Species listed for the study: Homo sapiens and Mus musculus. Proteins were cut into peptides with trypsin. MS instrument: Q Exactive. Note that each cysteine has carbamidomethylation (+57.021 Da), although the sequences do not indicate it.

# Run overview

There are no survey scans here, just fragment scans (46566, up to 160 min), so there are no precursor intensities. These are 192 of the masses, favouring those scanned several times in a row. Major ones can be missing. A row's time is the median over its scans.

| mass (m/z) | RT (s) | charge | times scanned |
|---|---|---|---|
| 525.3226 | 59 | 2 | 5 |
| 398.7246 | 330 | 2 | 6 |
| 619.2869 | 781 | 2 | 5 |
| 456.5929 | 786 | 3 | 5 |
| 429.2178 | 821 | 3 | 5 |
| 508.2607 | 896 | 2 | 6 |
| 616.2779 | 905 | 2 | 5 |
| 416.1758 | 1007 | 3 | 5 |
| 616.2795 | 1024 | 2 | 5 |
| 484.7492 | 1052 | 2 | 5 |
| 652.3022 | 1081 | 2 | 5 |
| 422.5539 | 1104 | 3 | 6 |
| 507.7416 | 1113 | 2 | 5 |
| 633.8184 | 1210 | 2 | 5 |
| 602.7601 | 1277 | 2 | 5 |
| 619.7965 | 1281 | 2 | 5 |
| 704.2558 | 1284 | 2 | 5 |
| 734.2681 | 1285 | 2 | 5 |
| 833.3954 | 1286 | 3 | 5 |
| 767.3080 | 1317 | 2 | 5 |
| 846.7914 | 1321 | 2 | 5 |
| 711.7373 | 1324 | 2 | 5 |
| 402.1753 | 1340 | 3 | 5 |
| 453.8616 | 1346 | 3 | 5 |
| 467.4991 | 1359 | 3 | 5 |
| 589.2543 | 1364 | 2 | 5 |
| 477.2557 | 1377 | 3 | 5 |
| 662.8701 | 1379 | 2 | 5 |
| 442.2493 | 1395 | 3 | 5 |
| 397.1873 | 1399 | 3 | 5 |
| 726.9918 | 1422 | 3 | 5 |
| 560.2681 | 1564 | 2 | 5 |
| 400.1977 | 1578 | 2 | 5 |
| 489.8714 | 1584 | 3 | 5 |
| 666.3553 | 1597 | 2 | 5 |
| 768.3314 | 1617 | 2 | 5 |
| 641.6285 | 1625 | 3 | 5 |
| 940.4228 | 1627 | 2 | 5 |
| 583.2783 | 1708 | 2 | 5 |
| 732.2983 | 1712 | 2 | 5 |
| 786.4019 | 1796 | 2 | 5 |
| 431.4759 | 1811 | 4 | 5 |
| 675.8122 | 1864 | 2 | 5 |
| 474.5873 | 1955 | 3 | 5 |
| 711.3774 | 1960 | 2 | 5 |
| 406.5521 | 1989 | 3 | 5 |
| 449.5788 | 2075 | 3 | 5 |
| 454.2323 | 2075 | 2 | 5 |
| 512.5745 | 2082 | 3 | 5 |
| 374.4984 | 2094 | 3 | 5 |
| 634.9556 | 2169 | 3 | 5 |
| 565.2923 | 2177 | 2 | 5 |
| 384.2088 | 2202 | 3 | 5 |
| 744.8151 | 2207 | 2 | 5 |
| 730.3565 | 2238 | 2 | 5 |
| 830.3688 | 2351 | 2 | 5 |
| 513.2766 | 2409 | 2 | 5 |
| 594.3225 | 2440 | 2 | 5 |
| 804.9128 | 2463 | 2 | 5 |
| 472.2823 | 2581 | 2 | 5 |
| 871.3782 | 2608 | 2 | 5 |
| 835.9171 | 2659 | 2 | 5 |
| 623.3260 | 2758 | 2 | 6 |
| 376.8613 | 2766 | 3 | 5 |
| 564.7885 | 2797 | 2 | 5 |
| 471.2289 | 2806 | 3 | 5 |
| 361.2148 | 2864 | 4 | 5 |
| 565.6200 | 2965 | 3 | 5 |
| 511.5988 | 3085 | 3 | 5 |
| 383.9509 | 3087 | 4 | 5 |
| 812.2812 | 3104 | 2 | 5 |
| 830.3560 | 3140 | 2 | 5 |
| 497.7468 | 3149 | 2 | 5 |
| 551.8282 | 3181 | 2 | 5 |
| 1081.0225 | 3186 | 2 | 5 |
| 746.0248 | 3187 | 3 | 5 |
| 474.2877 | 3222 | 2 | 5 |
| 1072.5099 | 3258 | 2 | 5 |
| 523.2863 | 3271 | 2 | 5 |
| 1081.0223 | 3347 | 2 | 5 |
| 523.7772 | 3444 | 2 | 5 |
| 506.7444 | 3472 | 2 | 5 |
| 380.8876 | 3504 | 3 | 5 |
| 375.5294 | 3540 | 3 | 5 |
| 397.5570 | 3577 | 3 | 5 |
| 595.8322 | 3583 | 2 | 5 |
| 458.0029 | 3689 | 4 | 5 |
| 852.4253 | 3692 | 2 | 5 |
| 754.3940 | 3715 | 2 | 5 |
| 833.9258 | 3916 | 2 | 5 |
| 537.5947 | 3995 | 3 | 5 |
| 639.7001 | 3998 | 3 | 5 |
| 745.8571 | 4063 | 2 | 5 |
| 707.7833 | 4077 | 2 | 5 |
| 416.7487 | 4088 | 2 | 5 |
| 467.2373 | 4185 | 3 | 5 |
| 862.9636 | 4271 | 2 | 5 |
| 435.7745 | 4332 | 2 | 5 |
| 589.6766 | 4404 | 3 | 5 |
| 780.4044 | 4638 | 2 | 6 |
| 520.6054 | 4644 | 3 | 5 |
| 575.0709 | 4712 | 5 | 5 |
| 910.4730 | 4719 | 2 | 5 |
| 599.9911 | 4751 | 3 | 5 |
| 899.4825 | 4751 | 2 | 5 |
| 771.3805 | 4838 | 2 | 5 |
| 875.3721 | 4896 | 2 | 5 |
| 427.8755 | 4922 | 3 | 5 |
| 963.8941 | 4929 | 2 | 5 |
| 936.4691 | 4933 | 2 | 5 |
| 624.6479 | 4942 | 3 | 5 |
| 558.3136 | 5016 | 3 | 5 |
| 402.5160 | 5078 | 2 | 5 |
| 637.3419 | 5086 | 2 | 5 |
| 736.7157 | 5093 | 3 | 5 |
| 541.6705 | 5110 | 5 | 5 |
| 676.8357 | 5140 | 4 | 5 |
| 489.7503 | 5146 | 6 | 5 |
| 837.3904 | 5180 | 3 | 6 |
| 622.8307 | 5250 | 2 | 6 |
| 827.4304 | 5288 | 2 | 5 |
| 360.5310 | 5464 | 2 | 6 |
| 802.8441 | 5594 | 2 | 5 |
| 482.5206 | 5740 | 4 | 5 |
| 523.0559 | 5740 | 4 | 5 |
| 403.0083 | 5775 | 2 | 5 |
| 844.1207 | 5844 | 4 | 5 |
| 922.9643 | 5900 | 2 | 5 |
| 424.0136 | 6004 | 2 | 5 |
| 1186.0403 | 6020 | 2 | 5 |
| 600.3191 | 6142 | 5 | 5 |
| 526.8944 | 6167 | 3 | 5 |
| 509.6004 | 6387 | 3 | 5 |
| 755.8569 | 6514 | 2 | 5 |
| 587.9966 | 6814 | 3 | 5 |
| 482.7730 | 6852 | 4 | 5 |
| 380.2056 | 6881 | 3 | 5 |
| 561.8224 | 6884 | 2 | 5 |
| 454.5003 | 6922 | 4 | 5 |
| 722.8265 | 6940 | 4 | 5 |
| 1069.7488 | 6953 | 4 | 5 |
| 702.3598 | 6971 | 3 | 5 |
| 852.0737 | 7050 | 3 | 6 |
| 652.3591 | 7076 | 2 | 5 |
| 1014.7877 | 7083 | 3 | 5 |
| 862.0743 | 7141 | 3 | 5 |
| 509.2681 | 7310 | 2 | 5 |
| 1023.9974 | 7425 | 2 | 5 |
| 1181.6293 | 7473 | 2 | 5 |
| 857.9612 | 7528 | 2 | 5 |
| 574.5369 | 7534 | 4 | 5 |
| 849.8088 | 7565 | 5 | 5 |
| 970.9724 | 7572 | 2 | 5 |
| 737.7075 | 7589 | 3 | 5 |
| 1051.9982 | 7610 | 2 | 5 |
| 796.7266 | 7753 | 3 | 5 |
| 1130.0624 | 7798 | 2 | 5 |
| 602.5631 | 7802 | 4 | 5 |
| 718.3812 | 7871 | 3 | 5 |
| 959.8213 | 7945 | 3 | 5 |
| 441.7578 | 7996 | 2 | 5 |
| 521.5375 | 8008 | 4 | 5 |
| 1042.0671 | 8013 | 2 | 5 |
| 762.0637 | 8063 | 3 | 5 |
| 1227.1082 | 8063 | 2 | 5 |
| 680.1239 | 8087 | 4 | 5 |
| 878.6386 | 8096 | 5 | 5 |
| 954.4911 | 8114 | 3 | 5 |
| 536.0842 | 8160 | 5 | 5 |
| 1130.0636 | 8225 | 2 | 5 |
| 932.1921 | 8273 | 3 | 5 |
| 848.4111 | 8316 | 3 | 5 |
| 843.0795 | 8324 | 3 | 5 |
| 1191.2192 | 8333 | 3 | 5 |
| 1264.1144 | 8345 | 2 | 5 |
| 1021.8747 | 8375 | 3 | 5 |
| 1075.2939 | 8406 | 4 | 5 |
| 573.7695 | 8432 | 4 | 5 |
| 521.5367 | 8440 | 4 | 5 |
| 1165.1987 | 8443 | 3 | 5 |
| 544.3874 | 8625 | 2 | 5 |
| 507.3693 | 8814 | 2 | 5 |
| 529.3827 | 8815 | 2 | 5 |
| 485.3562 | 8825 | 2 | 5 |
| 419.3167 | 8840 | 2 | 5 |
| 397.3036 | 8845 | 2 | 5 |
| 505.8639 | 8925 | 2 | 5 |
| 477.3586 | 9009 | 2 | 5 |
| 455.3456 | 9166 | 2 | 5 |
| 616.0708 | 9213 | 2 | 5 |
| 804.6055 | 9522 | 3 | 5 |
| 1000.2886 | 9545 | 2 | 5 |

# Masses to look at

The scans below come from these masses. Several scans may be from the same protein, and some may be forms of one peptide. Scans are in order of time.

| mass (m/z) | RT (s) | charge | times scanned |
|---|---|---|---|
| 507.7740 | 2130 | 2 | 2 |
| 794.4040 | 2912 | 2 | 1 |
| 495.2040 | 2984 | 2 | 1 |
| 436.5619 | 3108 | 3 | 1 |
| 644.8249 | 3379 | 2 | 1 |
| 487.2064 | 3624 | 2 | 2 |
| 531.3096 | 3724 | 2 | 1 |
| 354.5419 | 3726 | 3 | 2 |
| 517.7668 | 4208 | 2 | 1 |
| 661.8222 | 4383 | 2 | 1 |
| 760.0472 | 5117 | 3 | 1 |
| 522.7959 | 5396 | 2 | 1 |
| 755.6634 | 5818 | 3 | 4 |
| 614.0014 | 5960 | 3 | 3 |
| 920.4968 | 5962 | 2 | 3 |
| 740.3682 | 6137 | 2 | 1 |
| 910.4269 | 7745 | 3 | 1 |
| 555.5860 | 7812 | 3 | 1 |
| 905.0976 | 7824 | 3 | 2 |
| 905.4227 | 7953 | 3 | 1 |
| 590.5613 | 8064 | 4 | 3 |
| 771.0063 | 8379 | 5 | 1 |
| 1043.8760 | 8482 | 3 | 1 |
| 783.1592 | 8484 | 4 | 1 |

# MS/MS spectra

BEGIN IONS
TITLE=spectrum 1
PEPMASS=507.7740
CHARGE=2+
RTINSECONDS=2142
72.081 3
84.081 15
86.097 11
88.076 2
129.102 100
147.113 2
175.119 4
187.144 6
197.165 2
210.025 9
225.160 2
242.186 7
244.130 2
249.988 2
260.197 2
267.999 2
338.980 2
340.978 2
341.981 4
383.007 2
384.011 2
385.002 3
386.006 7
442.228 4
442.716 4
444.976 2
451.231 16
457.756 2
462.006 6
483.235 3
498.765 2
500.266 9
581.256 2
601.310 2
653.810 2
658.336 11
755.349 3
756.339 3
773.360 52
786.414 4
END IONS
Possible identities:
* IKN(+0.98)GTPPMR, probability 0.99
Source protein: Splicing factor 3B subunit 1 (SF3B1, O75533, Homo sapiens)
Peak labels:
mz,ion
84.081,imm(K-NH3)
86.097,imm(L/I)
175.119,y1
225.160,b2-NH3
242.186,b2
244.130,internal-KN(+0.98)
442.228,y8-H2O(2+)
442.716,y8-NH3(2+)
451.231,y8(2+)
483.235,y4-NH3
498.765,precursor-H2O(2+)
500.266,y4
601.310,y5
658.336,y6
755.349,y7-H2O
756.339,y7-NH3
773.360,y7

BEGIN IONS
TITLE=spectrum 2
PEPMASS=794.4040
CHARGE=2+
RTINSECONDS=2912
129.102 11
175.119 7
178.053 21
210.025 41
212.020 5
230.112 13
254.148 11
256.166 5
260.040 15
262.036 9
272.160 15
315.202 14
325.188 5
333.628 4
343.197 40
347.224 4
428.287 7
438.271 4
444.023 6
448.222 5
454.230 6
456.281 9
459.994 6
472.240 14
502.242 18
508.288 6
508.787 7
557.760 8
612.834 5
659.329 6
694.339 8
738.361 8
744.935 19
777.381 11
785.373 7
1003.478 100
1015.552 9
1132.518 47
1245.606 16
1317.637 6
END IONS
Possible identities:
* ISAAIEPESGKSNER, probability 0.99
Source protein: Isoform 2 of Splicing regulatory glutamine/lysine-rich protein 1 (SREK1, Q8WXA9-2, Homo sapiens) (or a close relative)
Peak labels:
mz,ion
175.119,y1
230.112,internal-SAA
254.148,b3-H2O
256.166,internal-AAI
272.160,b3
315.202,a4
325.188,b4-H2O
343.197,b4
428.287,a5
438.271,b5-H2O
456.281,b5
502.242,y9(2+)
557.760,y10-H2O(2+)
694.339,y13(2+)
777.381,y7
1003.478,y9
1132.518,y10
1245.606,y11

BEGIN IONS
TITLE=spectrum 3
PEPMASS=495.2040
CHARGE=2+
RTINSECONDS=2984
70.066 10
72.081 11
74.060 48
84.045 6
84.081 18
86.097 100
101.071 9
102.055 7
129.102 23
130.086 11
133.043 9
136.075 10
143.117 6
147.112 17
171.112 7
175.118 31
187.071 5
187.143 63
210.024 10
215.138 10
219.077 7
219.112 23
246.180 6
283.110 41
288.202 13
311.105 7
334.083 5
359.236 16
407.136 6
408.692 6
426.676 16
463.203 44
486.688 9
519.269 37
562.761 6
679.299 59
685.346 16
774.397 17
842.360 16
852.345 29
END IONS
Possible identities:
* M(+15.99)YCCALR, probability 0.99
Source protein: Keratin-associated protein 3-1 (KRTAP3-1, Q9BYR8, Homo sapiens) (or a close relative), a common contaminant
Peak labels:
mz,ion
86.097,imm(L/I)
133.043,imm(C(cam))
136.075,imm(Y)
175.118,y1
283.110,a2
288.202,y2
311.105,b2
359.236,y3
407.136,b3-CH4SO
463.203,precursor-CH4SO(2+)
486.688,precursor-NH3(2+)
519.269,y4
679.299,y5
842.360,y6

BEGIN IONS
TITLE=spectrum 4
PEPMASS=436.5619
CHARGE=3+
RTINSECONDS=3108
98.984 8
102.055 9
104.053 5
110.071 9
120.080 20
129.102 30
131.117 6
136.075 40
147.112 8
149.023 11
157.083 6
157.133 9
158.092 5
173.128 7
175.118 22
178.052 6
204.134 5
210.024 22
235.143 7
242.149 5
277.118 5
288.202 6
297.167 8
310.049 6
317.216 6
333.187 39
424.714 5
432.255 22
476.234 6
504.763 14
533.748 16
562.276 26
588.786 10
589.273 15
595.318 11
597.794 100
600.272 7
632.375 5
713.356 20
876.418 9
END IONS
Possible identities:
* IADRGAEYVSAR, probability 0.99
Source protein: Splicing factor 3B subunit 1 (SF3B1, O75533, Homo sapiens)
Peak labels:
mz,ion
102.055,imm(E)
136.075,imm(Y)
157.133,a2
158.092,y1-NH3
175.118,y1
333.187,y3
432.255,y4
504.763,y9(2+)
562.276,y10(2+)
588.786,y11-H2O(2+)
595.318,y5
597.794,y11(2+)
713.356,b7
876.418,b8

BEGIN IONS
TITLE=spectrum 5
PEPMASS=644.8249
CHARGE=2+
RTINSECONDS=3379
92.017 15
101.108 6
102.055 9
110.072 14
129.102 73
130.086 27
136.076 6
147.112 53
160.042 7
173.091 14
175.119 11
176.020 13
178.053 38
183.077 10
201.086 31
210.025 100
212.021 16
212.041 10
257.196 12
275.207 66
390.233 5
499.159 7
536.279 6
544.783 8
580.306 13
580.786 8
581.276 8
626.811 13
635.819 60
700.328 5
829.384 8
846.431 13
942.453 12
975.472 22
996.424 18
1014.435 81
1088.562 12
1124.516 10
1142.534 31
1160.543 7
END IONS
Possible identities:
* EAIEGTYIDKK, carrying a sodium ion in place of a proton (+21.982 Da) at an undetermined site, probability 0.90
Source protein: Small ribosomal subunit protein uS17 (RPS11, P62280, Homo sapiens)
Peak labels:
mz,ion
101.108,imm(K)
102.055,a1
129.102,y1-H2O
130.086,y1-NH3
136.076,imm(Y)
147.112,y1
173.091,a2
183.077,b2-H2O
201.086,b2
257.196,y2-H2O
275.207,y2
544.783,y9(2+)
580.306,y10(2+)
635.819,precursor-H2O(2+)
846.431,y7
975.472,y8
996.424,b9-H2O
1014.435,b9
1088.562,y9
1124.516,b10-H2O
1142.534,b10

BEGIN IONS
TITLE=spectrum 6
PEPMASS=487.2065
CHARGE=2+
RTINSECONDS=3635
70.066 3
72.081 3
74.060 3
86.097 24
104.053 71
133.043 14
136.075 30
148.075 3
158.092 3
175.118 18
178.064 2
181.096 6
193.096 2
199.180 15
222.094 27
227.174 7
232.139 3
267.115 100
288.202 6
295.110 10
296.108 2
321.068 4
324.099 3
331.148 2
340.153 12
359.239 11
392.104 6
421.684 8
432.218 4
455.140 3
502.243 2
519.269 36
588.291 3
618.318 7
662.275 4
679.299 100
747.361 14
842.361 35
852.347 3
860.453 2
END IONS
Relative to scan 3, the neutral mass is about 16.00 Da lighter. Shared peaks include that scan's y1, y2, y3, y4, y5 and y6. Moved by the same mass: that scan's b2 to 295.110.
Possible identities:
* MYCCALR, probability 0.99
Source protein: Keratin-associated protein 3-1 (KRTAP3-1, Q9BYR8, Homo sapiens) (or a close relative), a common contaminant
Peak labels:
mz,ion
86.097,imm(L/I)
104.053,imm(M)
133.043,imm(C(cam))
136.075,imm(Y)
158.092,y1-NH3
175.118,y1
267.115,a2
288.202,y2
295.110,b2
296.108,internal-YC-CO
321.068,internal-CC
324.099,internal-YC
340.153,y5(2+)
359.239,y3
392.104,internal-CCA
421.684,y6(2+)
455.140,b3
502.243,y4-NH3
519.269,y4
662.275,y5-NH3
679.299,y5
842.361,y6

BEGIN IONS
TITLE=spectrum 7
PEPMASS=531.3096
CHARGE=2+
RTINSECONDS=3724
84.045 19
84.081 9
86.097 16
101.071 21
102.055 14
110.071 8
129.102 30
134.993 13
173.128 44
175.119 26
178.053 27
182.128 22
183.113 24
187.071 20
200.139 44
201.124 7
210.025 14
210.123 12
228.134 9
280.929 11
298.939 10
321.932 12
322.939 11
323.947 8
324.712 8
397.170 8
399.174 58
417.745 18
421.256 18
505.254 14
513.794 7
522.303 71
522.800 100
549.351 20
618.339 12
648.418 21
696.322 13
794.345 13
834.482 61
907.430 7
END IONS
Possible identities:
* QVGEVKFVR, probability 0.99
Source protein: Isoform 2 of Splicing regulatory glutamine/lysine-rich protein 1 (SREK1, Q8WXA9-2, Homo sapiens) (or a close relative)
Peak labels:
mz,ion
84.045,imm(E-H2O)
84.081,imm(K-NH3)
101.071,a1
102.055,imm(E)
175.119,y1
187.071,internal-GE
200.139,a2
210.123,b2-H2O
228.134,b2
324.712,y5(2+)
397.170,b4-NH3
417.745,y7(2+)
421.256,y3
522.303,precursor-H2O(2+)
522.800,precursor-NH3(2+)
549.351,y4
648.418,y5
834.482,y7

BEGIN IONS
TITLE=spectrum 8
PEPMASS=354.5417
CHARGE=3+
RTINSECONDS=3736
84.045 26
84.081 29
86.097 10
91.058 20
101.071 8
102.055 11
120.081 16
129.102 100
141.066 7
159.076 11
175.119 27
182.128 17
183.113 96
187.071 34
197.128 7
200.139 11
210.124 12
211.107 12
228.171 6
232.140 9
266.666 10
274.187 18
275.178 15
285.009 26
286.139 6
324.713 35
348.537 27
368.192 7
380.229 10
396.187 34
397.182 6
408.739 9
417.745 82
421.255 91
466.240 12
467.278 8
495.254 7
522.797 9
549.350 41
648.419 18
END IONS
Same neutral mass as scan 7, in a different charge state and at about the same time. Shared peaks include scan 7's y1, y3, y4, y5, y5(2+) and y7(2+).
Possible identities:
* QVGEVKFVR, probability 0.99
Source protein: Isoform 2 of Splicing regulatory glutamine/lysine-rich protein 1 (SREK1, Q8WXA9-2, Homo sapiens) (or a close relative)
Peak labels:
mz,ion
84.045,imm(E-H2O)
84.081,imm(K-NH3)
101.071,a1
102.055,imm(E)
120.081,imm(F)
159.076,internal-GE-CO
175.119,y1
187.071,internal-GE
200.139,a2
210.124,b2-H2O
211.107,b2-NH3
228.171,internal-VK
266.666,y4-NH3(2+)
274.187,y2
275.178,y4(2+)
286.139,internal-VGE
324.713,y5(2+)
348.537,precursor-H2O(3+)
380.229,y6-H2O(2+)
396.187,b4-H2O
408.739,y7-H2O(2+)
417.745,y7(2+)
421.255,y3
467.278,y8(2+)
495.254,b5-H2O
549.350,y4
648.419,y5

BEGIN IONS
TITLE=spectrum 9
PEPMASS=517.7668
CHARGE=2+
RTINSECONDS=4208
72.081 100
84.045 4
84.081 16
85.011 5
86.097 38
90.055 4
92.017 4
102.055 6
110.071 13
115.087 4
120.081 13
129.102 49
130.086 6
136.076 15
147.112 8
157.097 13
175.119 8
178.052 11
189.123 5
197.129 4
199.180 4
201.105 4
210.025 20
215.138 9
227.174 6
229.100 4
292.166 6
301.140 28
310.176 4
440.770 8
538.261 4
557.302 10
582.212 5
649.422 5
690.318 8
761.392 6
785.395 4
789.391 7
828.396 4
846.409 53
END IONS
Possible identities:
* FRDPSSVGVA, probability 0.65
Source protein: Isoform 2 of Splicing regulatory glutamine/lysine-rich protein 1 (SREK1, Q8WXA9-2, Homo sapiens) (or a close relative), if the peptide is right
Peak labels:
mz,ion
72.081,imm(V)
90.055,y1
120.081,imm(F)
189.123,y2
690.318,b6
761.392,a7
789.391,b7
828.396,b8-H2O
846.409,b8

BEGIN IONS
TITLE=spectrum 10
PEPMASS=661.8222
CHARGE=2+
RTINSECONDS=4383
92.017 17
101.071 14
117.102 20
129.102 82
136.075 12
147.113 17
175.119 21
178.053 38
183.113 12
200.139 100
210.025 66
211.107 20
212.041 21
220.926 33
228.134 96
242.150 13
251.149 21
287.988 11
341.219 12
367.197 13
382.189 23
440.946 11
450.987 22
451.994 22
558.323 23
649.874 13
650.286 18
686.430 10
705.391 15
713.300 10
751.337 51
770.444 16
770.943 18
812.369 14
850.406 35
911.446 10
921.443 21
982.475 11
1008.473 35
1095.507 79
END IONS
Possible identities:
* NLSSAVTSEQMR, probability 0.99
Source protein: Isoform 2 of Splicing regulatory glutamine/lysine-rich protein 1 (SREK1, Q8WXA9-2, Homo sapiens) (or a close relative)
Peak labels:
mz,ion
101.071,imm(Q)
175.119,y1
200.139,a2
211.107,b2-NH3
228.134,b2
650.286,y5
751.337,y6
850.406,y7
921.443,y8
1008.473,y9
1095.507,y10

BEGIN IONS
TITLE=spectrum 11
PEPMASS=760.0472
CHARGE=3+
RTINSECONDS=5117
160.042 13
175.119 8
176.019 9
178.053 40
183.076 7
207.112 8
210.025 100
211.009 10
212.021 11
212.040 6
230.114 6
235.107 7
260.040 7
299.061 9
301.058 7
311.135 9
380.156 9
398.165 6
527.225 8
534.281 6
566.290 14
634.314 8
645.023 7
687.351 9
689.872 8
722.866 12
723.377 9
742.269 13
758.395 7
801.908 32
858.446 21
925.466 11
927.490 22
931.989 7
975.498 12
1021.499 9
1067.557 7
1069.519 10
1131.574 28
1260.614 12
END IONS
Possible identities:
* EAQSFISAAIEPESGKSNERK, probability 0.90
Source protein: Isoform 2 of Splicing regulatory glutamine/lysine-rich protein 1 (SREK1, Q8WXA9-2, Homo sapiens) (or a close relative)
Peak labels:
mz,ion
183.076,b2-H2O
230.114,internal-SAA
311.135,b3-H2O
398.165,b4-H2O
566.290,y10(2+)
687.351,y12(2+)
722.866,y13(2+)
758.395,y14(2+)
801.908,y15(2+)
858.446,y16(2+)
931.989,y17(2+)
975.498,y18(2+)
1131.574,y10
1260.614,y11

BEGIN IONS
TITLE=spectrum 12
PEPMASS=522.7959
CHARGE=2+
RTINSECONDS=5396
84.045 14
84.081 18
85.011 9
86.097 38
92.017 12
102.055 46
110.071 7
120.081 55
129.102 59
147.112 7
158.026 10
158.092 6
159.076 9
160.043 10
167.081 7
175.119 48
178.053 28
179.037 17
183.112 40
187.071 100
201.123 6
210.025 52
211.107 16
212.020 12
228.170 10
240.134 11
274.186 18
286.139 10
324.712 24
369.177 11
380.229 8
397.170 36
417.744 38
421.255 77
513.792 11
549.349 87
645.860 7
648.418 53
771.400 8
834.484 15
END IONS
Relative to scan 8, this peptide measures about 17.03 Da lighter. The peaks in common include that scan's y1, y2, y3, y4, y5, y5(2+) and y7(2+).
Possible identities:
* (-17.03)-QVGEVKFVR, probability 0.99
Source protein: Isoform 2 of Splicing regulatory glutamine/lysine-rich protein 1 (SREK1, Q8WXA9-2, Homo sapiens) (or a close relative)
Peak labels:
mz,ion
84.045,a1
84.081,imm(K-NH3)
102.055,imm(E)
120.081,imm(F)
158.092,y1-NH3
159.076,internal-GE-CO
175.119,y1
183.112,a2
187.071,internal-GE
211.107,b2
228.170,internal-VK
240.134,a3
274.186,y2
286.139,internal-VGE
324.712,y5(2+)
369.177,a4
380.229,y6-H2O(2+)
397.170,b4
417.744,y7(2+)
421.255,y3
513.792,precursor-H2O(2+)
549.349,y4
648.418,y5
771.400,b7
834.484,y7

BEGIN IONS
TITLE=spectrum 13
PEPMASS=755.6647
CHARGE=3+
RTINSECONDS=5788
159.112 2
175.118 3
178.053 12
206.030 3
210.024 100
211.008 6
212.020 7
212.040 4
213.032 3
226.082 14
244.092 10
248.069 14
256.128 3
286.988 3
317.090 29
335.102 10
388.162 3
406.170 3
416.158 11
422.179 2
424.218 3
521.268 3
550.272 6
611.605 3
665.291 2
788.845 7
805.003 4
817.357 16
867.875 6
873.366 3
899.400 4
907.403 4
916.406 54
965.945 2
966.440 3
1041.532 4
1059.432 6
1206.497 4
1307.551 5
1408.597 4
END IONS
Possible identities:
* SCSVPTGPATTFCSFDKSCR, probability 0.99
Source protein: Keratin-associated protein 3-1 (KRTAP3-1, Q9BYR8, Homo sapiens) (or a close relative), a common contaminant
Peak labels:
mz,ion
175.118,y1
248.069,b2
256.128,internal-PTG
317.090,b3-H2O
335.102,b3
416.158,b4-H2O
422.179,y3
424.218,internal-PTGPA
550.272,y4
788.845,y13(2+)
817.357,y14(2+)
867.875,y15(2+)
899.400,y7
907.403,y16-H2O(2+)
916.406,y16(2+)
965.945,y17(2+)
966.440,y17(2+) 13C
1059.432,y8
1206.497,y9
1307.551,y10
1408.597,y11

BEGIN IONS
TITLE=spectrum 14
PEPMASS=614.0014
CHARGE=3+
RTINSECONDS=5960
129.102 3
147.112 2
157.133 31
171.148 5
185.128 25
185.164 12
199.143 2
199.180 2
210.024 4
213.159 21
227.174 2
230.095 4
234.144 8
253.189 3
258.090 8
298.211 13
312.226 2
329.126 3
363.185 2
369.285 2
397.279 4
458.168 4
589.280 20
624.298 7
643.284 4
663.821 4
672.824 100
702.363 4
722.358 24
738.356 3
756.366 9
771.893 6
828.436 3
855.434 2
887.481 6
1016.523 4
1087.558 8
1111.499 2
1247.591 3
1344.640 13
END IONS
Possible identities:
* ALIVVPCAEGKIPEESK, probability 0.99
Source protein: Isoform 2 of Splicing regulatory glutamine/lysine-rich protein 1 (SREK1, Q8WXA9-2, Homo sapiens)
Peak labels:
mz,ion
129.102,y1-H2O
147.112,y1
157.133,a2
171.148,internal-VV-CO
185.128,b2
185.164,internal-IV-CO
199.143,internal-VV
199.180,internal-LI-CO
213.159,internal-IV
227.174,internal-LI
230.095,internal-PC-CO
234.144,y2
258.090,internal-PC
298.211,b3
312.226,internal-IVV
329.126,internal-PCA
363.185,y3
369.285,a4
397.279,b4
458.168,internal-PCAE
589.280,y5
624.298,y11(2+)
643.284,internal-PCAEGK
663.821,y12-H2O(2+)
672.824,y12(2+)
702.363,y6
722.358,y13(2+)
771.893,y14(2+)
828.436,y15(2+)
887.481,y8
1016.523,y9
1087.558,y10
1247.591,y11
1344.640,y12

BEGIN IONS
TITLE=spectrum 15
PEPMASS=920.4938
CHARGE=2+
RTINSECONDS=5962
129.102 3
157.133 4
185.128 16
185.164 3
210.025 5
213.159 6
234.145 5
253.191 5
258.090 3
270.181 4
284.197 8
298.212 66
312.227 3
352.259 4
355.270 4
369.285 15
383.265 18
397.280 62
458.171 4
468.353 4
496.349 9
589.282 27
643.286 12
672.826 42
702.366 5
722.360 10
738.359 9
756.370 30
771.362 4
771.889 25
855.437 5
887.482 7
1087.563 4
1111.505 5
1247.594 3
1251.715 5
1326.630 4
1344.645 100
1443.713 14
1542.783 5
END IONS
Same neutral mass as scan 14, in a different charge state and at about the same time. The peaks in common include scan 14's y6, y8, y10, y11, y12, y12(2+), y13(2+) and y14(2+).
Possible identities:
* ALIVVPCAEGKIPEESK, probability 0.99
Source protein: Isoform 2 of Splicing regulatory glutamine/lysine-rich protein 1 (SREK1, Q8WXA9-2, Homo sapiens)
Peak labels:
mz,ion
129.102,y1-H2O
157.133,a2
185.128,b2
185.164,internal-IV-CO
213.159,internal-IV
234.145,y2
258.090,internal-PC
298.212,b3
312.227,internal-IVV
369.285,a4
397.280,b4
458.171,internal-PCAE
468.353,a5
496.349,b5
589.282,y5
643.286,internal-PCAEGK
672.826,y12(2+)
702.366,y6
722.360,y13(2+)
771.889,y14(2+)
887.482,y8
1087.563,y10
1247.594,y11
1251.715,b12
1326.630,y12-H2O
1344.645,y12
1443.713,y13
1542.783,y14

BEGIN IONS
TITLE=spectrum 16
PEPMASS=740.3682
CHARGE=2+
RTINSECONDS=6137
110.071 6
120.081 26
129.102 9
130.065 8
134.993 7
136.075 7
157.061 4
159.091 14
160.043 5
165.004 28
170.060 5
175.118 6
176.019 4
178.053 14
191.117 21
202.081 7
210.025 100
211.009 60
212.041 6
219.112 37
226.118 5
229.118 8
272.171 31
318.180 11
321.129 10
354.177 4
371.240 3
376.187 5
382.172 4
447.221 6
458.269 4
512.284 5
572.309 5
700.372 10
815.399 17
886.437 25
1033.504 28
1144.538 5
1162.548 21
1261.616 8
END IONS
Possible identities:
* AFVEFADQNSVPR, probability 0.99
Source protein: Isoform 2 of Splicing regulatory glutamine/lysine-rich protein 1 (SREK1, Q8WXA9-2, Homo sapiens) (or a close relative)
Peak labels:
mz,ion
120.081,imm(F)
175.118,y1
191.117,a2
202.081,internal-NS
219.112,b2
229.118,internal-VE
272.171,y2
318.180,b3
371.240,y3
376.187,internal-FVE
447.221,b4
458.269,y4
572.309,y5
700.372,y6
815.399,y7
886.437,y8
1033.504,y9
1144.538,y10-H2O
1162.548,y10
1261.616,y11

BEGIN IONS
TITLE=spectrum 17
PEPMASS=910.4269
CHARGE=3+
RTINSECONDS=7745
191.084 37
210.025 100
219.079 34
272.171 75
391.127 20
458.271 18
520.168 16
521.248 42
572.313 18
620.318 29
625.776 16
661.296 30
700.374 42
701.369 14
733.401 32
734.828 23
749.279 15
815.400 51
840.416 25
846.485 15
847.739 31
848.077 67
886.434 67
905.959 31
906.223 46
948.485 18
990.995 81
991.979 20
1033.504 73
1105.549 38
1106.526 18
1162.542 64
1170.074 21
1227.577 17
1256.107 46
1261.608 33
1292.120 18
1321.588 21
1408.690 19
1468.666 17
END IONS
Relative to scan 16, this peptide measures about 1249.54 Da heavier. The peaks in common include that scan's y4, y5, y6, y7, y8, y9, y10 and y11. Moved by the same mass: that scan's b2 to 1468.666 (b13 here).
Possible identities:
* M(+15.99)AGDETQPTRFAFVEFADQNSVPR, probability 0.99
Source protein: Isoform 2 of Splicing regulatory glutamine/lysine-rich protein 1 (SREK1, Q8WXA9-2, Homo sapiens) (or a close relative)
Peak labels:
mz,ion
191.084,a2
219.079,b2
272.171,y2
391.127,b4
458.271,y4
520.168,b5
572.313,y5
625.776,b11(2+)
661.296,b12(2+)
700.374,y6
734.828,b13(2+)
749.279,b7
815.400,y7
886.434,y8
990.995,y17(2+)
1033.504,y9
1105.549,y19(2+)
1162.542,y10
1170.074,y20(2+)
1227.577,y21(2+)
1256.107,y22(2+)
1261.608,y11
1321.588,b12
1408.690,y12
1468.666,b13

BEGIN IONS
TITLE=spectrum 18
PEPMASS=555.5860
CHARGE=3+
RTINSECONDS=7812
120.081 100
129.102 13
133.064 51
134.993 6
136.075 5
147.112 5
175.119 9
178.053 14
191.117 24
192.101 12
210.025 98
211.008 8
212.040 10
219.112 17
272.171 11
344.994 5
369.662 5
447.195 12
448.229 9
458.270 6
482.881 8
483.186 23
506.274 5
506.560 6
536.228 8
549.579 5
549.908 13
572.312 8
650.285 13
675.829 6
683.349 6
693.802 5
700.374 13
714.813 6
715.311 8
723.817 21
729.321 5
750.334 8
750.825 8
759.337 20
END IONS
Against scan 16, this peptide measures about 185.01 Da heavier. Shared peaks include scan 16's y1, y2, y4, y5 and y6.
Possible identities:
* FAFVEFADQNSVPR + a calcium ion in place of two protons (+37.947 Da) (site open), probability 0.90
Source protein: Isoform 2 of Splicing regulatory glutamine/lysine-rich protein 1 (SREK1, Q8WXA9-2, Homo sapiens) (or a close relative)
Peak labels:
mz,ion
120.081,imm(F)
175.119,y1
191.117,a2
219.112,b2
272.171,y2
458.270,y4
482.881,y12(3+)
506.560,y13(3+)
536.228,y9(2+)
549.579,precursor-H2O(3+)
549.908,precursor-NH3(3+)
572.312,y5
650.285,y11(2+)
683.349,y6-NH3
700.374,y6
714.813,y12-H2O(2+)
715.311,y12-NH3(2+)
723.817,y12(2+)
750.334,y13-H2O(2+)
750.825,y13-NH3(2+)
759.337,y13(2+)

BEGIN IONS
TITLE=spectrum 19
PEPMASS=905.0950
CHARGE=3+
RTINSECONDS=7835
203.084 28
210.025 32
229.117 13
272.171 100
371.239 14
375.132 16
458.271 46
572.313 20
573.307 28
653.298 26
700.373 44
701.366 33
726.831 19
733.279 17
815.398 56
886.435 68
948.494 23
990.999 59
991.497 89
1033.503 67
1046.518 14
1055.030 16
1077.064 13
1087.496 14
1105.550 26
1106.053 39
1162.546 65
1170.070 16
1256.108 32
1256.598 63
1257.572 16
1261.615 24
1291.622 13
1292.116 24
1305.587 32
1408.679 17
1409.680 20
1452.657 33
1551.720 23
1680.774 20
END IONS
Against scan 17, this peptide measures about 16.00 Da lighter. Recurring here: that scan's y8, y9, y10, y11, y12, y17(2+), y19(2+) and y20(2+). Moved by the same mass, divided by the ion's charge: that scan's b2 to 203.084, b4 to 375.132, b7 to 733.279, b12 to 1305.587, b12(2+) to 653.298.
Possible identities:
* MAGDETQPTRFAFVEFADQNSVPR, probability 0.99
Source protein: Isoform 2 of Splicing regulatory glutamine/lysine-rich protein 1 (SREK1, Q8WXA9-2, Homo sapiens) (or a close relative)
Peak labels:
mz,ion
203.084,b2
229.117,internal-VE
272.171,y2
371.239,y3
375.132,b4
458.271,y4
572.313,y5
653.298,b12(2+)
700.373,y6
726.831,b13(2+)
733.279,b7
815.398,y7
886.435,y8
990.999,y17(2+)
991.497,y17(2+) 13C
1033.503,y9
1046.518,y18-NH3(2+)
1055.030,y18(2+)
1105.550,y19(2+)
1106.053,y19(2+) 13C
1162.546,y10
1170.070,y20(2+)
1261.615,y11
1291.622,y23(2+)
1292.116,y23(2+) 13C
1305.587,b12
1408.679,y12
1409.680,y12 13C
1452.657,b13
1551.720,b14
1680.774,b15

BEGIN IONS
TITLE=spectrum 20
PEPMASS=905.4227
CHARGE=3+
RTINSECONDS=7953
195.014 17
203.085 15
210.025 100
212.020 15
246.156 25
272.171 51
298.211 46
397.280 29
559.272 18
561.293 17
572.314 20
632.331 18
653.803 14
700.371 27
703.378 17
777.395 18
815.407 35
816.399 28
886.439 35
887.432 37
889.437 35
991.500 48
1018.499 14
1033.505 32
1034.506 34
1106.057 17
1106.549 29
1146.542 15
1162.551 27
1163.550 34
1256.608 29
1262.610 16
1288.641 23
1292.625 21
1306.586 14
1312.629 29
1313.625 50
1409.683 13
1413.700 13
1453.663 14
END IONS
Possible identities: unknown

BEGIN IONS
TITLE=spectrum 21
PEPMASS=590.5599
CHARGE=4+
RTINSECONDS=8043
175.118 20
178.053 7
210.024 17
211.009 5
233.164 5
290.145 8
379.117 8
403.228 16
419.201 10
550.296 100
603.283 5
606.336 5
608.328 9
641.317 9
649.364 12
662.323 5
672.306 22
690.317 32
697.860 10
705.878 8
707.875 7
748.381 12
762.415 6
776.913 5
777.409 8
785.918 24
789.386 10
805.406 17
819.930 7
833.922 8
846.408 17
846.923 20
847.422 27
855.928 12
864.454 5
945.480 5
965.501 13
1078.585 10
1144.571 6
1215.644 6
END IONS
Possible identities:
* FRDPSSVGVAQHLTNTVFIDR, probability 0.99
Source protein: Isoform 2 of Splicing regulatory glutamine/lysine-rich protein 1 (SREK1, Q8WXA9-2, Homo sapiens) (or a close relative)
Peak labels:
mz,ion
175.118,y1
290.145,y2
403.228,y3
419.201,b3
550.296,y4
603.283,b5
608.328,y10(2+)
641.317,b12(2+)
649.364,y5
662.323,a6
672.306,b6-H2O
690.317,b6
697.860,b13(2+)
707.875,y12(2+)
748.381,b14(2+)
776.913,y14-H2O(2+)
777.409,y14-NH3(2+)
785.918,y14(2+)
789.386,b7
805.406,b15(2+)
846.408,b8
846.923,b16-H2O(2+)
847.422,y7-NH3
855.928,b16(2+)
864.454,y7
945.480,b9
965.501,y8
1078.585,y9
1144.571,b11
1215.644,y10

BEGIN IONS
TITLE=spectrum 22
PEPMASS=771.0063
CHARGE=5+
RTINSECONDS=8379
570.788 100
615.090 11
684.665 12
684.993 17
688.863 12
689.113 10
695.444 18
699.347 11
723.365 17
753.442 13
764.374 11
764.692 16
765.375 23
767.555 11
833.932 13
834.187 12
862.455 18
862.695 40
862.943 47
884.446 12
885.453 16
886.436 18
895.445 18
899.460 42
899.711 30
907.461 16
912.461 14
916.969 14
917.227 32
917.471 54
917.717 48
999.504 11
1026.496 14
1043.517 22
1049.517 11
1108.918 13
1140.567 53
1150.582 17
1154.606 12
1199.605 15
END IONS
Possible identities:
* ALAFN(+0.98)GVMFGDRPLKINHSNNAIVKPPEMTPQAAAK at M+2, probability 0.35
* ALAFNGVMFGDRPLKINHSNN(+0.98)AIVKPPEMTPQAAAK at M+2, probability 0.05
* ALAFNGVMFGDRPLKIN(+0.98)HSNNAIVKPPEMTPQAAAK at M+2, probability 0.05
* ALAFNGVMFGDRPLKINHSN(+0.98)NAIVKPPEMTPQAAAK at M+2, probability 0.05
Source protein: Isoform 2 of Splicing regulatory glutamine/lysine-rich protein 1 (SREK1, Q8WXA9-2, Homo sapiens) (or a close relative), if the peptide is right
Peak labels (first sequence):
mz,ion
570.788,y11(2+)
1026.496,y10-NH3
1043.517,y10
1140.567,y11

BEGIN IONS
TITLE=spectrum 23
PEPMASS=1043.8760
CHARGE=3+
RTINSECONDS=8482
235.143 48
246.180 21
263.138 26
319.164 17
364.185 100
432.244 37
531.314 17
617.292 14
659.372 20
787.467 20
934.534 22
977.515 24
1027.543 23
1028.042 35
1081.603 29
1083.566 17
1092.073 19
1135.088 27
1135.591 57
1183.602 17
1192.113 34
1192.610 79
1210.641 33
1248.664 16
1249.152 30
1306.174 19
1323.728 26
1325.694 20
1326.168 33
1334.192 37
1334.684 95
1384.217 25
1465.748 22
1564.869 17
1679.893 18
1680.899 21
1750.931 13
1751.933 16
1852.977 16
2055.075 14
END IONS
Possible identities:
* TVYVGNLNSQTTTADQLLEFFKQVGEVK, probability 0.99
Source protein: Isoform 2 of Splicing regulatory glutamine/lysine-rich protein 1 (SREK1, Q8WXA9-2, Homo sapiens) (or a close relative)
Peak labels:
mz,ion
235.143,internal-VY-CO
246.180,y2
263.138,internal-VY
364.185,b3
432.244,y4
531.314,y5
617.292,b6-NH3
659.372,y6
787.467,y7
934.534,y8
1027.543,y18(2+)
1028.042,y18(2+) 13C
1081.603,y9
1135.088,y20(2+)
1135.591,y20(2+) 13C
1183.602,y21-NH3(2+)
1192.113,y21(2+)
1192.610,y21(2+) 13C
1210.641,y10
1248.664,y22(2+)
1323.728,y11
1334.192,y24(2+)
1334.684,y24(2+) 13C
1564.869,y13
1679.893,y14
1680.899,y14 13C
1750.931,y15
1751.933,y15 13C

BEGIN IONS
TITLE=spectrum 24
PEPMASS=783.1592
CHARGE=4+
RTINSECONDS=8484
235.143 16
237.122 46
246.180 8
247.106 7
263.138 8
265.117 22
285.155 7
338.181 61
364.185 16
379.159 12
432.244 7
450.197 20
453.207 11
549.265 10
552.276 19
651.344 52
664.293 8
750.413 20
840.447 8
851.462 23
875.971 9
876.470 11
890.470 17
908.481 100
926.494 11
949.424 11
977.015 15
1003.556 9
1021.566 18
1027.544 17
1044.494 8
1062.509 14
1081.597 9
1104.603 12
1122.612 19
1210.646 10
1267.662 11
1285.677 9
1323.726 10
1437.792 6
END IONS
The same neutral mass as scan 23, at another charge and at about the same time. Recurring here: scan 23's b3, y2, y4, y9, y10, y11 and y18(2+).
Possible identities:
* TVYVGNLNSQTTTADQLLEFFKQVGEVK, probability 0.90
Source protein: Isoform 2 of Splicing regulatory glutamine/lysine-rich protein 1 (SREK1, Q8WXA9-2, Homo sapiens) (or a close relative)
Peak labels:
mz,ion
246.180,y2
364.185,b3
432.244,y4
840.447,y14(2+)
875.971,y15(2+)
876.470,y15(2+) 13C
926.494,y16(2+)
977.015,y17(2+)
1027.544,y18(2+)
1081.597,y9
1210.646,y10
1323.726,y11
Likely also present: TYNAVDVEGLYTLGTVVVDYR, charge 3, m/z 783.07; its peaks: b2 265.117, y2 338.181, b3 379.159, b4 450.197, y3 453.207, b5 549.265, y4 552.276, y5 651.344, b6 664.293, y6 750.413, y7 851.462, y8 908.481, b9 949.424, y9 1021.566, b10 1062.509, y10 1122.612, y11 1285.677

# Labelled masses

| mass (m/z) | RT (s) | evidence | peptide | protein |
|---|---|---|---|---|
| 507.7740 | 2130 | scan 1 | IKN(+0.98)GTPPMR | SF3B1 |
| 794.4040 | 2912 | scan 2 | ISAAIEPESGKSNER | SREK1 (or a close relative) |
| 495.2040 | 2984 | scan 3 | M(+15.99)YCCALR | KRTAP3-1 of Homo sapiens (or a close relative), a contaminant |
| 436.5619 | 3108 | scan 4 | IADRGAEYVSAR | SF3B1 |
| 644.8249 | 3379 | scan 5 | EAIEGTYIDKK plus a sodium ion in place of a proton (+21.982 Da), site not determined | RPS11 |
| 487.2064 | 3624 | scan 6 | MYCCALR | KRTAP3-1 of Homo sapiens (or a close relative), a contaminant |
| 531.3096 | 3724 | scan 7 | QVGEVKFVR | SREK1 (or a close relative) |
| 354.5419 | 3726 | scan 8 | QVGEVKFVR | SREK1 (or a close relative) |
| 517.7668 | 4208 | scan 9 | FRDPSSVGVA (uncertain) | SREK1 (or a close relative), if the peptide is right |
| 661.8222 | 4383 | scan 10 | NLSSAVTSEQMR | SREK1 (or a close relative) |
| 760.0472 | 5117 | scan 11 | EAQSFISAAIEPESGKSNERK | SREK1 (or a close relative) |
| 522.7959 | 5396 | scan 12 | (-17.03)-QVGEVKFVR | SREK1 (or a close relative) |
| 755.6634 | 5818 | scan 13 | SCSVPTGPATTFCSFDKSCR | KRTAP3-1 of Homo sapiens (or a close relative), a contaminant |
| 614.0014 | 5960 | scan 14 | ALIVVPCAEGKIPEESK | SREK1 |
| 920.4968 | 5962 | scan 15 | ALIVVPCAEGKIPEESK | SREK1 |
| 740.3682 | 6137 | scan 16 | AFVEFADQNSVPR | SREK1 (or a close relative) |
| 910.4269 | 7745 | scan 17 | M(+15.99)AGDETQPTRFAFVEFADQNSVPR | SREK1 (or a close relative) |
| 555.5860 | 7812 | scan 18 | FAFVEFADQNSVPR with a calcium ion in place of two protons (+37.947 Da) (unlocalised) | SREK1 (or a close relative) |
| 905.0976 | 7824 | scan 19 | MAGDETQPTRFAFVEFADQNSVPR | SREK1 (or a close relative) |
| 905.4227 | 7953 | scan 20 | no label | - |
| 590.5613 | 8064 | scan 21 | FRDPSSVGVAQHLTNTVFIDR | SREK1 (or a close relative) |
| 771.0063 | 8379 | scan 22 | ALAFN(+0.98)GVMFGDRPLKINHSNNAIVKPPEMTPQAAAK at M+2 (only a guess) | SREK1 (or a close relative), if the peptide is right |
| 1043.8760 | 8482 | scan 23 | TVYVGNLNSQTTTADQLLEFFKQVGEVK | SREK1 (or a close relative) |
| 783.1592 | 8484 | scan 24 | TVYVGNLNSQTTTADQLLEFFKQVGEVK | SREK1 (or a close relative) |

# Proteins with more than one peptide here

- Scans 1 and 4: 2 peptides of Splicing factor 3B subunit 1 (SF3B1, O75533, Homo sapiens). These scans cover residues 504-512 and 1042-1053 of its 1304 residues.
- Scans 2, 7, 8, 10, 11, 12, 14, 15, 16, 17, 18, 19, 21, 23 and 24: 10 peptides of Isoform 2 of Splicing regulatory glutamine/lysine-rich protein 1 (SREK1, Q8WXA9-2, Homo sapiens). These scans cover residues 25-36, 69-106, 183-237 and 284-304 of its 624 residues. 9 of the peptides could also come from a close relative. Scans 9 and 22 may belong here too.
- Scans 3, 6 and 13: 2 peptides of Keratin-associated protein 3-1 (KRTAP3-1, Q9BYR8, Homo sapiens), a common contaminant. These scans cover residues 1-27 of its 98 residues.